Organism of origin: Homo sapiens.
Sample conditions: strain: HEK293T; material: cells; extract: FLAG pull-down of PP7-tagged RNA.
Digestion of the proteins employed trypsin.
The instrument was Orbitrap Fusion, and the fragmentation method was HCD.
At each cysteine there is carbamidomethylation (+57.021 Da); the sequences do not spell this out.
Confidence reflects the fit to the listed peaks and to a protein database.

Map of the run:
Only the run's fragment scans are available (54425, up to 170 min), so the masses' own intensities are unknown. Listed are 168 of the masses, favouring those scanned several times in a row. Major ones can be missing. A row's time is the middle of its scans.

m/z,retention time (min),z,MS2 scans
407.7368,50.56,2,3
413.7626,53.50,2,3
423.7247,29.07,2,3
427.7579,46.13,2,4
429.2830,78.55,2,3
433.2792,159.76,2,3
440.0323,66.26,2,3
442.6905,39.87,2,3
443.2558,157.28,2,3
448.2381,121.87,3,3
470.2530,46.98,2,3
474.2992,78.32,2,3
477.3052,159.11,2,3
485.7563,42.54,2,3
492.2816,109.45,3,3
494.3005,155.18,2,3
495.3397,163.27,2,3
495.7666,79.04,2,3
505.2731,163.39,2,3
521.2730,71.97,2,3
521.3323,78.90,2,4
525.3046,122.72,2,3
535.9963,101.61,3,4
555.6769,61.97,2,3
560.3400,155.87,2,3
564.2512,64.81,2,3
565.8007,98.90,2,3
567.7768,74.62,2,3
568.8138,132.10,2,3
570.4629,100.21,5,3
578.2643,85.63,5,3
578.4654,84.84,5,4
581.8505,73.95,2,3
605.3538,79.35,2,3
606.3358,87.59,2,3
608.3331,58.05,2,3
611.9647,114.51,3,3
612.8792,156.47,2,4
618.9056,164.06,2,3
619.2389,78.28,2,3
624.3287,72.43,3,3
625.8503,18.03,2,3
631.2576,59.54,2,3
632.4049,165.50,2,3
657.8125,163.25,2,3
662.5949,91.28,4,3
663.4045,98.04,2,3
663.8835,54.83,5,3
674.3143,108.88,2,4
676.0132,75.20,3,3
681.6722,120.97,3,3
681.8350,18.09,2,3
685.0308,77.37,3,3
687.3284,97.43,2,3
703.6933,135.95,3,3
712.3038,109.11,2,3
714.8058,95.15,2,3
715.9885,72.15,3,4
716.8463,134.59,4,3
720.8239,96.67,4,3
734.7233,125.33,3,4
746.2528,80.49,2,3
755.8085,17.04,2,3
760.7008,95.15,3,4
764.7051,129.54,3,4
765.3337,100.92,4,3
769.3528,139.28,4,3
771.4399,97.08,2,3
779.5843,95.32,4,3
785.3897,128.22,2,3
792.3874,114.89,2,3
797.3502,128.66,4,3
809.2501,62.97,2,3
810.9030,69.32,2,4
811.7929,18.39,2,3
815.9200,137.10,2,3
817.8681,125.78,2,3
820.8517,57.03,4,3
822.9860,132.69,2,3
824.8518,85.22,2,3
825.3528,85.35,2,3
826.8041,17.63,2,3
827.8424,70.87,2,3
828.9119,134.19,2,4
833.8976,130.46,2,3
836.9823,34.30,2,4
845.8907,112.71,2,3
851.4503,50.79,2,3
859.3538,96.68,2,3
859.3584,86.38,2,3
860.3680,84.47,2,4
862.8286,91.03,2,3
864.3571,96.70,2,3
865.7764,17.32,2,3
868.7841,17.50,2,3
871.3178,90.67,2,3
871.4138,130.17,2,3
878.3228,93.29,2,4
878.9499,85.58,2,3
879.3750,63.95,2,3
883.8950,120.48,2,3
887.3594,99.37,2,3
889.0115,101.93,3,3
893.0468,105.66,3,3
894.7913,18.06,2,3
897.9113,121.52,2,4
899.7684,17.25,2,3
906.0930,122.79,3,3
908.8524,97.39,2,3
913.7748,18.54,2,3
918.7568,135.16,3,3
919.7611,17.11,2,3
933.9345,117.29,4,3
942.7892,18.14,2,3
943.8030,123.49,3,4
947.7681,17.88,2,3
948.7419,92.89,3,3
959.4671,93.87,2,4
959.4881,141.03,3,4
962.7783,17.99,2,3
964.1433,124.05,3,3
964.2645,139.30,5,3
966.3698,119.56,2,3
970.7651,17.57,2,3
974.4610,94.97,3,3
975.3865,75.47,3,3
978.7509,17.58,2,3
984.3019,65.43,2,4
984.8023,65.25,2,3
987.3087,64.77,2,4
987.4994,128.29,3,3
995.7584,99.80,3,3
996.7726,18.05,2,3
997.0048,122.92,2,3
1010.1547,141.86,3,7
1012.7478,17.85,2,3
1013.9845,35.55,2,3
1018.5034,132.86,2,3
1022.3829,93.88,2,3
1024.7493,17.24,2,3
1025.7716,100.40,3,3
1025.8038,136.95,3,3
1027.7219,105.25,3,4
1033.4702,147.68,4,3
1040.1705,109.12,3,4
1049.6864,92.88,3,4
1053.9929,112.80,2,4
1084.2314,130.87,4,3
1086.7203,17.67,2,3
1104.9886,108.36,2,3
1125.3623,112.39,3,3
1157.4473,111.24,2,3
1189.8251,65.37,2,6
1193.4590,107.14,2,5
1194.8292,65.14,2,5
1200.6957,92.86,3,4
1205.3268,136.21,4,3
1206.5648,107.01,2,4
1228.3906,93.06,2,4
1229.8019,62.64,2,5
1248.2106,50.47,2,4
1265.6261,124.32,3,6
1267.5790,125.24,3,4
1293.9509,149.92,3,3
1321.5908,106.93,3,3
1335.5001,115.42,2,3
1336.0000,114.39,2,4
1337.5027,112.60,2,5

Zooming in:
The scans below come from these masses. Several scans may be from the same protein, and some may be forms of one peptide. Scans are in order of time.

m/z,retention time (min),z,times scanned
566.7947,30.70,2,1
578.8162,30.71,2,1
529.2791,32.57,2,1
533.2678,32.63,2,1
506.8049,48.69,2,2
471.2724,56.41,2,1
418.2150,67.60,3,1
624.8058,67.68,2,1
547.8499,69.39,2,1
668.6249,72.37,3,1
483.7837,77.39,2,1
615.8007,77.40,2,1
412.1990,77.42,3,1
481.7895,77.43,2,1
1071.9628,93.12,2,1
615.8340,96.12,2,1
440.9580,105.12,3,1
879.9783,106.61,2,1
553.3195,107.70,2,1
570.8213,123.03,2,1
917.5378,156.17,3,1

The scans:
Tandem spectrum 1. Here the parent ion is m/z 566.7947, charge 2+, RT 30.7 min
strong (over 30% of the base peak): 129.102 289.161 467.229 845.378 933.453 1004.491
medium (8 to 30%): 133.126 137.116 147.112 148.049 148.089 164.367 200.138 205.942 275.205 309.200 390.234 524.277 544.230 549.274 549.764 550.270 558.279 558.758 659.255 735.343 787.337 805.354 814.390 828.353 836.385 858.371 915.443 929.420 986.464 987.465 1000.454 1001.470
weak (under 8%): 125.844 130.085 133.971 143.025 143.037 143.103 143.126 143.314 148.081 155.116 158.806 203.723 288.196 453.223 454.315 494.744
Peptide: KAPTTDEDKK, 0.99
Matched peaks: 129.102 (y1-H2O), 130.085 (y1-NH3), 147.112 (y1), 200.138 (b2), 275.205 (y2), 390.234 (y3), 467.229 (y8^2+), 558.279 (prec-NH3^2+), 735.343 (y6), 836.385 (y7), 858.371 (b8), 915.443 (y8-H2O), 933.453 (y8), 986.464 (b9), 987.465 (y9-NH3), 1004.491 (y9)

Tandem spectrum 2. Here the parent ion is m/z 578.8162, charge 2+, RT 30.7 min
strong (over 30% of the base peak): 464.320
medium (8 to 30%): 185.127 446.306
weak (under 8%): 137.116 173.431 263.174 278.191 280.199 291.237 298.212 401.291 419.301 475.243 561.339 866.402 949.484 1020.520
Peptide: K[Label:13C(6)15N(2)]APTTDEDK[Label:13C(6)15N(2)]K[Label:13C(6)15N(2)], 0.80
Matched peaks: 137.116 (y1-H2O), 291.237 (y2), 475.243 (y8^2+), 866.402 (b8), 949.484 (y8), 1020.520 (y9)

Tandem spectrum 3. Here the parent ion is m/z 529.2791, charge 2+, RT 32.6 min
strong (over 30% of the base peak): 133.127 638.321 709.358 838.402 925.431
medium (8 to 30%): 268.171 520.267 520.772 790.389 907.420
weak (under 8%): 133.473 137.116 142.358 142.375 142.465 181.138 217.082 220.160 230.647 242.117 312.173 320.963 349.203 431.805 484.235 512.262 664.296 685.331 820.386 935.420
Peptide: K[Label:2H(4)]SEAPSGESR[Label:13C(6)], 0.99
Matched peaks: 181.138 (y1), 217.082 (int. SE), 220.160 (b2), 268.171 (y2), 349.203 (b3), 520.772 (prec-NH3^2+), 638.321 (y6), 709.358 (y7), 790.389 (b8), 820.386 (y8-H2O), 838.402 (y8), 907.420 (y9-H2O), 925.431 (y9)

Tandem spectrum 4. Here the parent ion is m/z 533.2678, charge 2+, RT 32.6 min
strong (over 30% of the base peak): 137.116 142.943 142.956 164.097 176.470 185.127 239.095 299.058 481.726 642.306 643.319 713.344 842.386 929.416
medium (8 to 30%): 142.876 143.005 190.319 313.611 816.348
Peptide: K[Label:13C(6)15N(2)]SEAPSGESR[Label:13C(6)15N(4)], 0.99
Matched peaks: 185.127 (y1), 642.306 (y6), 713.344 (y7), 842.386 (y8), 929.416 (y9)

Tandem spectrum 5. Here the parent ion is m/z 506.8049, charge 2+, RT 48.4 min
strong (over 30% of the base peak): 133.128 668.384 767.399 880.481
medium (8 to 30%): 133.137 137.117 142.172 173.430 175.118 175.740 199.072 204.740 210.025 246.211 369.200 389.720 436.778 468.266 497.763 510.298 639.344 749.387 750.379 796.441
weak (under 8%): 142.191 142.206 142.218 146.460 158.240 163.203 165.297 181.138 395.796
Peptide: K[Label:2H(4)]IQEESLR[Label:13C(6)], 0.99
Matched peaks: 181.138 (y1), 246.211 (b2), 510.298 (y4), 639.344 (y5), 749.387 (y6-H2O), 750.379 (y6-NH3), 767.399 (y6), 880.481 (y7)

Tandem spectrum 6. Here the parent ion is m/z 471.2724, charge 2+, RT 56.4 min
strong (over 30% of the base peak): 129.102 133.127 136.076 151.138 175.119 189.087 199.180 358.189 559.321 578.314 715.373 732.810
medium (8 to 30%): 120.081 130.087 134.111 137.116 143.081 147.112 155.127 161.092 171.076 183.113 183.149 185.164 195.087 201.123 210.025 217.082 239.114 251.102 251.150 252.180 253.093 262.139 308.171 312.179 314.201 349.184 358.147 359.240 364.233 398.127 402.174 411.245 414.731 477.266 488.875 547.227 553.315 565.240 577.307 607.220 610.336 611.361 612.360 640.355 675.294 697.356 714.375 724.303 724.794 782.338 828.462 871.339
Peptide: ILHTYYK[Label:2H(4)], 0.99
Matched peaks: 133.127 (y1-H2O), 134.111 (y1-NH3), 136.076 (immonium Y), 151.138 (y1), 199.180 (a2), 314.201 (y2), 349.184 (y5-H2O^2+), 358.189 (y5^2+), 364.233 (b3), 414.731 (y6^2+), 477.266 (y3), 565.240 (int. HTYY), 578.314 (y4), 610.336 (b5-H2O), 697.356 (y5-H2O), 715.373 (y5), 828.462 (y6)

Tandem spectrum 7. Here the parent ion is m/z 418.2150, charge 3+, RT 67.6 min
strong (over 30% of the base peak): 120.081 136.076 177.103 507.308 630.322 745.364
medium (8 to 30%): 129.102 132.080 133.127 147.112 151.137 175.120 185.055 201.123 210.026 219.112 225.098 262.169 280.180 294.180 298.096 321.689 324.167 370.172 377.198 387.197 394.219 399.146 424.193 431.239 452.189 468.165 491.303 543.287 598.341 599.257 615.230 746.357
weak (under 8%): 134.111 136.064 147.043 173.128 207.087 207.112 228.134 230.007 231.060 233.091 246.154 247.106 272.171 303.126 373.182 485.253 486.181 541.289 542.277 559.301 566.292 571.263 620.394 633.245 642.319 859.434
Peptide: TCHSFIINEK[Label:2H(4)], 0.99
Matched peaks: 120.081 (immonium F), 132.080 (y2-NH3^2+), 133.127 (y1-H2O), 134.111 (y1-NH3), 151.137 (y1), 262.169 (y2-H2O), 280.180 (y2), 377.198 (y3-NH3), 394.219 (y3), 399.146 (b3), 468.165 (b4-H2O), 485.253 (int. HSFI), 486.181 (b4), 507.308 (y4), 615.230 (b5-H2O), 620.394 (y5), 633.245 (b5)

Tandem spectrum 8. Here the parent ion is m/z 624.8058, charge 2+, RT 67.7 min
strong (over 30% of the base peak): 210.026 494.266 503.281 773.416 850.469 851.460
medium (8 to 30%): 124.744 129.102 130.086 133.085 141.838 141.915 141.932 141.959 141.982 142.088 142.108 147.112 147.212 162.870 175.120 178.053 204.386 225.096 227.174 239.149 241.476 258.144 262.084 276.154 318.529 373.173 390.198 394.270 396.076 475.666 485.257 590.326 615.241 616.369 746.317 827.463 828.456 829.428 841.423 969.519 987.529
Against scan 7, the neutral mass is about 4.03 Da lighter. Shifted by that mass: that scan's y1 to 147.112, y2 to 276.154, y3 to 390.198, y4 to 503.281, y5 to 616.369.
Peptide: TCHSFIINEK, 0.99
Matched peaks: 129.102 (y1-H2O), 130.086 (y1-NH3), 147.112 (y1), 258.144 (y2-H2O), 262.084 (b2), 276.154 (y2), 373.173 (y3-NH3), 390.198 (y3), 485.257 (y8-H2O^2+), 494.266 (y8^2+), 503.281 (y4), 615.241 (b5-H2O), 616.369 (y5), 746.317 (b6), 850.469 (y7), 969.519 (y8-H2O), 987.529 (y8)

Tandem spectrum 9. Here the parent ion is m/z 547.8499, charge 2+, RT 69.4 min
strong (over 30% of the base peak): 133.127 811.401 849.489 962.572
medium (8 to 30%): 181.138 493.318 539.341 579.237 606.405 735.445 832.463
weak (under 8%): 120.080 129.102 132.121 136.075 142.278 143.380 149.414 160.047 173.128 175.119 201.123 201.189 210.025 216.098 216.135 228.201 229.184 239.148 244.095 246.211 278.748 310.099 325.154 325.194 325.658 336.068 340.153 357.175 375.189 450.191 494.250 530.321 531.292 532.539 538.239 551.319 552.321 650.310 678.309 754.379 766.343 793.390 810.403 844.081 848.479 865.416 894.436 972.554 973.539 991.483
Peptide: K[Label:2H(4)]LNEILQAR[Label:13C(6)], 0.99
Matched peaks: 181.138 (y1), 228.201 (b2-H2O), 229.184 (b2-NH3), 246.211 (b2), 357.175 (int. LNE), 493.318 (y4), 539.341 (prec-NH3^2+), 606.405 (y5), 735.445 (y6), 832.463 (y7-NH3), 849.489 (y7), 962.572 (y8)

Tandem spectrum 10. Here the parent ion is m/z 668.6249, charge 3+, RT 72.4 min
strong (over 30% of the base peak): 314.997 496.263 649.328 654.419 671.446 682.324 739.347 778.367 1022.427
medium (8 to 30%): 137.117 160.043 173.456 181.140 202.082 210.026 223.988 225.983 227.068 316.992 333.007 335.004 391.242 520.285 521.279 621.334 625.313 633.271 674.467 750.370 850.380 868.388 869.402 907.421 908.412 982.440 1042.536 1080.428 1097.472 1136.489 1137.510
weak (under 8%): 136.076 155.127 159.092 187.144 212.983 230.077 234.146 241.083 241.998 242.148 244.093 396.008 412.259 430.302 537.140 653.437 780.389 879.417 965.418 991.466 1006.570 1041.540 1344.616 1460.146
Peptide: R[Label:13C(6)]LDEEEEDNEGGEWER[Label:13C(6)], 0.99
Matched peaks: 159.092 (immonium W), 181.140 (y1), 202.082 (int. DN-CO), 230.077 (int. DN), 244.093 (int. NE), 391.242 (b3), 496.263 (y3), 520.285 (b4), 621.334 (a5), 625.313 (y4), 633.271 (b10^2+), 649.328 (b5), 682.324 (y5), 739.347 (y6), 778.367 (b6), 850.380 (y7-H2O), 868.388 (y7), 879.417 (a7), 907.421 (b7), 965.418 (y8-NH3), 982.440 (y8), 1022.427 (b8), 1080.428 (y9-NH3), 1097.472 (y9), 1136.489 (b9)

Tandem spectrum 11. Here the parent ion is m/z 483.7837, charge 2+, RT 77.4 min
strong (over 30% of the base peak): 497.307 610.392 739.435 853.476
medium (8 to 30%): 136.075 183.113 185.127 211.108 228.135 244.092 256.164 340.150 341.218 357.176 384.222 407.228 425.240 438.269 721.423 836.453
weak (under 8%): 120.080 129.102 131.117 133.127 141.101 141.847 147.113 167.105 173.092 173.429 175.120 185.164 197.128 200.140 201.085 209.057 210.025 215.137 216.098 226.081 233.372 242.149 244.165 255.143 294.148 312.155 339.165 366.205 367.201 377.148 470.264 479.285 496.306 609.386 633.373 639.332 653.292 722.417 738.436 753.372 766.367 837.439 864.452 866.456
Peptide: LNEILQAR[Label:13C(6)15N(4)], 0.99
Matched peaks: 185.127 (y1), 200.140 (a2), 211.108 (b2-NH3), 216.098 (int. NE-CO), 226.081 (int. NE-H2O), 228.135 (b2), 242.149 (int. LQ), 244.092 (int. NE), 256.164 (y2), 339.165 (b3-H2O), 340.150 (b3-NH3), 357.176 (b3), 384.222 (y3), 470.264 (b4), 497.307 (y4), 610.392 (y5), 721.423 (y6-H2O), 739.435 (y6), 836.453 (y7-NH3), 853.476 (y7)

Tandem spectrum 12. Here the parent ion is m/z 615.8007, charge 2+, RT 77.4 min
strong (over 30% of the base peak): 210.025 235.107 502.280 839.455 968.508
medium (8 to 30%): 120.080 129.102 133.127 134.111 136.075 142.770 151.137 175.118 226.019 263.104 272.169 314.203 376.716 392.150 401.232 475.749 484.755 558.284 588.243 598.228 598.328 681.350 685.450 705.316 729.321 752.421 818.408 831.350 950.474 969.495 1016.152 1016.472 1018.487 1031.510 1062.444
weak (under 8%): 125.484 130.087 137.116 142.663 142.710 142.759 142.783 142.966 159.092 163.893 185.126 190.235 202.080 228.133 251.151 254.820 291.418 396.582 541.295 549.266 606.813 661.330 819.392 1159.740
Peptide: DFESHITSYK[Label:2H(4)], 0.99
Matched peaks: 120.080 (immonium F), 133.127 (y1-H2O), 134.111 (y1-NH3), 136.075 (immonium Y), 151.137 (y1), 235.107 (a2), 251.151 (int. HI), 263.104 (b2), 314.203 (y2), 376.716 (y6^2+), 392.150 (b3), 401.232 (y3), 475.749 (y8-H2O^2+), 484.755 (y8^2+), 502.280 (y4), 558.284 (y9^2+), 598.228 (b5-H2O), 598.328 (y5-NH3), 729.321 (b6), 752.421 (y6), 839.455 (y7), 950.474 (y8-H2O), 968.508 (y8), 1062.444 (b9-H2O)

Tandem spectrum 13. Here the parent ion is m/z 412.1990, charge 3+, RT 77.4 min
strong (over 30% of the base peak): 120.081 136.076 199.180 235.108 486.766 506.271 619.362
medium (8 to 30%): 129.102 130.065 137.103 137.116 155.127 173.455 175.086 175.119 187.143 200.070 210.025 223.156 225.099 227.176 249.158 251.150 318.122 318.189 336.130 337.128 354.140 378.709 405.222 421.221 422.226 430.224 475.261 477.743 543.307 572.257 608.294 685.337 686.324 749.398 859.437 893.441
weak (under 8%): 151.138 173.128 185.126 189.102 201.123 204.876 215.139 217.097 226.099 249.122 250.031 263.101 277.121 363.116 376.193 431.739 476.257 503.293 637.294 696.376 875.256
Relative to scan 12, this peptide measures about 3.99 Da heavier. Shared peaks include that scan's b2. Shifted by that mass, divided by the ion's charge: scan 12's y1 to 155.127, y2 to 318.189, y3 to 405.222, y4 to 506.271, y6^2+ to 378.709.
Peptide: DFESHITSYK[Label:13C(6)15N(2)], 0.99
Matched peaks: 120.081 (immonium F), 136.076 (immonium Y), 137.116 (y1-H2O), 155.127 (y1), 235.108 (a2), 263.101 (b2), 318.189 (y2), 336.130 (int. ESH-H2O), 354.140 (int. ESH), 378.709 (y6^2+), 405.222 (y3), 422.226 (y7^2+), 477.743 (y8-H2O^2+), 506.271 (y4), 619.362 (y5)

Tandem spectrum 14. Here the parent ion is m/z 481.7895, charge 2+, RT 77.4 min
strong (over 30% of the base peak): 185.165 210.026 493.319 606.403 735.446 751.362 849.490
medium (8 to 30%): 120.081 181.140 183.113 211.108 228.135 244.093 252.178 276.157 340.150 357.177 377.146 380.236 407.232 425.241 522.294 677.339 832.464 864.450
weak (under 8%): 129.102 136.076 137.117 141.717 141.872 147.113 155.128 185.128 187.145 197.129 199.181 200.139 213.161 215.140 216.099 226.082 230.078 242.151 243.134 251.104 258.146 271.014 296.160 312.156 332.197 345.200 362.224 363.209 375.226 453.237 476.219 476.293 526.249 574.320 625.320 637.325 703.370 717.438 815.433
Compared with scan 11, the neutral mass is about 3.99 Da lighter. Recurring here: that scan's b2 and b3. Shifted by that mass: scan 11's y1 to 181.140, y2 to 252.178, y3 to 380.236, y4 to 493.319, y5 to 606.403.
Peptide: LNEILQAR[Label:13C(6)], 0.99
Matched peaks: 181.140 (y1), 200.139 (a2), 211.108 (b2-NH3), 215.140 (int. EI-CO), 216.099 (int. NE-CO), 226.082 (int. NE-H2O), 228.135 (b2), 242.151 (int. LQ), 243.134 (int. EI), 244.093 (int. NE), 252.178 (y2), 340.150 (b3-NH3), 357.177 (b3), 362.224 (y3-H2O), 363.209 (y3-NH3), 380.236 (y3), 453.237 (b4-NH3), 476.293 (y4-NH3), 493.319 (y4), 606.403 (y5), 717.438 (y6-H2O), 735.446 (y6), 832.464 (y7-NH3), 849.490 (y7)

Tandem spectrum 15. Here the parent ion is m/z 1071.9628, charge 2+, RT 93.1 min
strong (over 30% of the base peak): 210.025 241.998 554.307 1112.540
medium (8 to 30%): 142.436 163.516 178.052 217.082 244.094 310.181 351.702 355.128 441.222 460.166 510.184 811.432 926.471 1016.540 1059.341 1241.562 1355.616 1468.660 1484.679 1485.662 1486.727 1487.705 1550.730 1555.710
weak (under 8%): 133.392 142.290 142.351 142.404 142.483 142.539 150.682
Peptide: SEQDQAENEGEDSAVLMER[Label:13C(6)], 0.99
Matched peaks: 217.082 (b2), 310.181 (y2), 441.222 (y3), 460.166 (b4), 554.307 (y4), 811.432 (y7), 926.471 (y8), 1112.540 (y10), 1241.562 (y11), 1355.616 (y12), 1484.679 (y13), 1555.710 (y14)

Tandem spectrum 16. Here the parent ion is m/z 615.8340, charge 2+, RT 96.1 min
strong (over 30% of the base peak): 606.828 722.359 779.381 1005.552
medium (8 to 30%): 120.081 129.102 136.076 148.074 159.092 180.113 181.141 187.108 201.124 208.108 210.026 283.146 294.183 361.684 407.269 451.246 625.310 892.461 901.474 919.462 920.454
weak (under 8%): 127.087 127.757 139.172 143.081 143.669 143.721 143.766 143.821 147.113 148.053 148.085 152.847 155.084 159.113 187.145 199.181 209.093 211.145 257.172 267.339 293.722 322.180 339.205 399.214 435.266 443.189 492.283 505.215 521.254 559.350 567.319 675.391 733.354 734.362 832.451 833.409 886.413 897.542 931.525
Peptide: QPLLGPPESMR[Label:13C(6)], 0.99
Matched peaks: 127.087 (int. GP-CO), 155.084 (int. GP), 181.141 (y1), 208.108 (b2-H2O), 209.093 (b2-NH3), 211.145 (int. PL), 322.180 (b3-NH3), 339.205 (b3), 361.684 (y6^2+), 399.214 (y3), 435.266 (b4-NH3), 492.283 (b5-NH3), 606.828 (prec-H2O^2+), 625.310 (y5), 722.359 (y6), 779.381 (y7), 832.451 (b8), 892.461 (y8), 901.474 (b9-H2O), 1005.552 (y9)

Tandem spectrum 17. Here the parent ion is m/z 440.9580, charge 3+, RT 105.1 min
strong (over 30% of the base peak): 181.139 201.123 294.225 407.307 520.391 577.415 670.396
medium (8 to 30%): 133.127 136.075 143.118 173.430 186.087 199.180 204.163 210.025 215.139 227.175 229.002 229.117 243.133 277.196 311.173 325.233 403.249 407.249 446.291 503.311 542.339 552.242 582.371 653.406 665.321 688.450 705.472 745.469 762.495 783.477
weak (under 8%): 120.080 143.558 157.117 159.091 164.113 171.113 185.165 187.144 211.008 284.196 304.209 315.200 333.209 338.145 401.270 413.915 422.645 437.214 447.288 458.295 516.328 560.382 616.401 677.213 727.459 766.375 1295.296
Peptide: AK[Label:2H(4)]ELLGQGLLLR[Label:13C(6)], 0.99
Matched peaks: 143.118 (int. LG-CO), 164.113 (y1-NH3), 171.113 (int. LG), 181.139 (y1), 186.087 (int. GQ), 199.180 (int. LL-CO), 204.163 (b2), 215.139 (b4-NH3^2+), 227.175 (int. LL), 243.133 (int. EL), 277.196 (y2-NH3), 284.196 (int. LLG), 294.225 (y2), 315.200 (b3-H2O), 333.209 (b3), 407.307 (y3), 446.291 (b4), 520.391 (y4), 542.339 (b5-NH3), 560.382 (y5-NH3), 577.415 (y5), 616.401 (b6), 688.450 (y6-NH3), 705.472 (y6), 745.469 (y7-NH3), 762.495 (y7), 783.477 (b8-H2O)

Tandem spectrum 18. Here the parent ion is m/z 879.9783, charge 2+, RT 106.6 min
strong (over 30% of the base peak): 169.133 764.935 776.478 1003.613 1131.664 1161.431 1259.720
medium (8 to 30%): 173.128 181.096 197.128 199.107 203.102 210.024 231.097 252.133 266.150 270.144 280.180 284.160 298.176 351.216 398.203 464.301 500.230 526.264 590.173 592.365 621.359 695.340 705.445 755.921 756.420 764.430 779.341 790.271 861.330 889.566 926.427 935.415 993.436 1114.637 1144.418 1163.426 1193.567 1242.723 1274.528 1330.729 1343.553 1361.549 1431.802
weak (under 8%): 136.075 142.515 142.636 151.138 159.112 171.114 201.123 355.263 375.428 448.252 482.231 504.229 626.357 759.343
Peptide: TEPTAQQNLALQLAEK[Label:2H(4)], 0.99
Matched peaks: 151.138 (y1), 171.114 (int. PT-CO), 181.096 (int. PT-H2O), 199.107 (int. PT), 203.102 (a2), 231.097 (b2), 252.133 (int. PTA-H2O), 270.144 (int. PTA), 280.180 (y2), 351.216 (y3), 398.203 (int. PTAQ), 464.301 (y4), 482.231 (b5-H2O), 500.230 (b5), 526.264 (int. PTAQQ), 592.365 (y5), 621.359 (y11-H2O^2+), 705.445 (y6), 755.921 (y14-H2O^2+), 756.420 (y14-NH3^2+), 764.935 (y14^2+), 776.478 (y7), 889.566 (y8), 1003.613 (y9), 1114.637 (y10-NH3), 1131.664 (y10), 1259.720 (y11), 1431.802 (y13)

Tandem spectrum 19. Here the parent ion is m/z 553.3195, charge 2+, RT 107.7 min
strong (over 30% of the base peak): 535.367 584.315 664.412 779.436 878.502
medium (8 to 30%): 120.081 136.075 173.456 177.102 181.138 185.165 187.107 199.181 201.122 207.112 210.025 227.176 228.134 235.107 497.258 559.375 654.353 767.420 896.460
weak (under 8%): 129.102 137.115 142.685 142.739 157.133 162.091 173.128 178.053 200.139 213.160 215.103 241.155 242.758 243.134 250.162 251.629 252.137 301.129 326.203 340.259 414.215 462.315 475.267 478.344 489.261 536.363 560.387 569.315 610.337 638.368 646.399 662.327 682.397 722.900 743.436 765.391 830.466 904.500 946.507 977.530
Peptide: GGIVDEGALLR[Label:13C(6)], 0.99
Matched peaks: 181.138 (y1), 200.139 (a3), 228.134 (b3), 478.344 (y4), 535.367 (y5), 646.399 (y6-H2O), 664.412 (y6), 779.436 (y7), 878.502 (y8)

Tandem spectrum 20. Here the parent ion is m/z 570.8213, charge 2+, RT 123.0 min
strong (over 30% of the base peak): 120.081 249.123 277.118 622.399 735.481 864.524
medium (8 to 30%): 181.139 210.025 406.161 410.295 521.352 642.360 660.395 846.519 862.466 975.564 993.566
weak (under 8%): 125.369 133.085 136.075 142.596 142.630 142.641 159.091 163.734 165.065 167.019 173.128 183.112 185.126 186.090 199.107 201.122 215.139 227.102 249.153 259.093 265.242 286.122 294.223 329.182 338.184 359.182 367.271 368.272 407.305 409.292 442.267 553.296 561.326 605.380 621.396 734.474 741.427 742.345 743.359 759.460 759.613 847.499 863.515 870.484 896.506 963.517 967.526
Peptide: FEELTNLIR[Label:13C(6)], 0.99
Matched peaks: 120.081 (immonium F), 181.139 (y1), 215.139 (int. LT), 249.123 (a2), 259.093 (int. EE), 277.118 (b2), 294.223 (y2), 329.182 (int. LTN), 406.161 (b3), 407.305 (y3), 442.267 (int. LTNL), 521.352 (y4), 622.399 (y5), 735.481 (y6), 846.519 (y7-H2O), 847.499 (y7-NH3), 864.524 (y7), 975.564 (y8-H2O), 993.566 (y8)

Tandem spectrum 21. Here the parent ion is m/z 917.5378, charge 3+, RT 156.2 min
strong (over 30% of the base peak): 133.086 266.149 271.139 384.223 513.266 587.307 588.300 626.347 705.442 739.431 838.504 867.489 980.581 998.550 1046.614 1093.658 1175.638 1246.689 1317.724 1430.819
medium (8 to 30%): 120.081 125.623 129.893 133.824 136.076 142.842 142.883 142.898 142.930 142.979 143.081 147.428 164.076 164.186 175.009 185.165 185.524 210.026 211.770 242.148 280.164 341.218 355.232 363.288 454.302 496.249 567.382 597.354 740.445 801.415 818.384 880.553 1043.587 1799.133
Peptide: AAQIELLQLLVQIAAENNLGEGVIVK[Label:2H(4)], 0.99
Matched peaks: 143.081 (b2), 242.148 (int. QI), 271.139 (b3), 341.218 (int. LVQ), 355.232 (int. LLQ), 363.288 (y3), 384.223 (b4), 454.302 (int. QLLV), 513.266 (b5), 626.347 (b6), 705.442 (y7), 739.431 (b7), 867.489 (b8), 980.581 (b9), 1046.614 (y10), 1093.658 (b10), 1175.638 (y11), 1246.689 (y12), 1317.724 (y13), 1430.819 (y14)

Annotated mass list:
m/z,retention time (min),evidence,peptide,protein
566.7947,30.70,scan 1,KAPTTDEDKK,EIF3C (or a close relative)
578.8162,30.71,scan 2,K[Label:13C(6)15N(2)]APTTDEDK[Label:13C(6)15N(2)]K[Label:13C(6)15N(2)] (uncertain),"EIF3C (or a close relative), if the peptide is right"
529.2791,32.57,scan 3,K[Label:2H(4)]SEAPSGESR[Label:13C(6)],EIF3C (or a close relative)
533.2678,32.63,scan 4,K[Label:13C(6)15N(2)]SEAPSGESR[Label:13C(6)15N(4)],EIF3C (or a close relative)
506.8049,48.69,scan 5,K[Label:2H(4)]IQEESLR[Label:13C(6)],EIF3C (or a close relative)
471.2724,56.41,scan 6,ILHTYYK[Label:2H(4)],EIF3C (or a close relative)
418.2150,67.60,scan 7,TCHSFIINEK[Label:2H(4)],EIF3C (or a close relative)
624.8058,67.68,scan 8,TCHSFIINEK,EIF3C (or a close relative)
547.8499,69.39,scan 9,K[Label:2H(4)]LNEILQAR[Label:13C(6)],EIF3C (or a close relative)
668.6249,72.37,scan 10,R[Label:13C(6)]LDEEEEDNEGGEWER[Label:13C(6)],EIF3C
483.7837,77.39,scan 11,LNEILQAR[Label:13C(6)15N(4)],EIF3C (or a close relative)
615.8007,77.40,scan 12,DFESHITSYK[Label:2H(4)],EIF3C (or a close relative)
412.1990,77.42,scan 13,DFESHITSYK[Label:13C(6)15N(2)],EIF3C (or a close relative)
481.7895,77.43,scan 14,LNEILQAR[Label:13C(6)],EIF3C (or a close relative)
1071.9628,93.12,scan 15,SEQDQAENEGEDSAVLMER[Label:13C(6)],EIF3C (or a close relative)
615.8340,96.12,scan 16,QPLLGPPESMR[Label:13C(6)],EIF3C (or a close relative)
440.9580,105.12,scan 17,AK[Label:2H(4)]ELLGQGLLLR[Label:13C(6)],EIF3C (or a close relative)
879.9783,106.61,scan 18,TEPTAQQNLALQLAEK[Label:2H(4)],EIF3C (or a close relative)
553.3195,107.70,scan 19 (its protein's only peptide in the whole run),GGIVDEGALLR[Label:13C(6)],PHGDH (rests on one peptide)
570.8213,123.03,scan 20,FEELTNLIR[Label:13C(6)],EIF3C (or a close relative)
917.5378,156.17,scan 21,AAQIELLQLLVQIAAENNLGEGVIVK[Label:2H(4)],EIF3C (or a close relative)

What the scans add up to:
- Scans 1, 3, 4, 5, 6, 7, 8, 9, 10, 11, 12, 13, 14, 15, 16, 17, 18, 20 and 21: 15 peptides of Eukaryotic translation initiation factor 3 subunit C (EIF3C, Q99613). These scans cover residues 57-65, 151-160, 200-209, 259-268, 288-303, 332-340, 348-373, 507-513, 532-550, 642-653, 724-734, 751-760, 782-789 and 847-862 of its 913 residues. 14 of the peptides could also come from a close relative. Scan 2 may belong here too.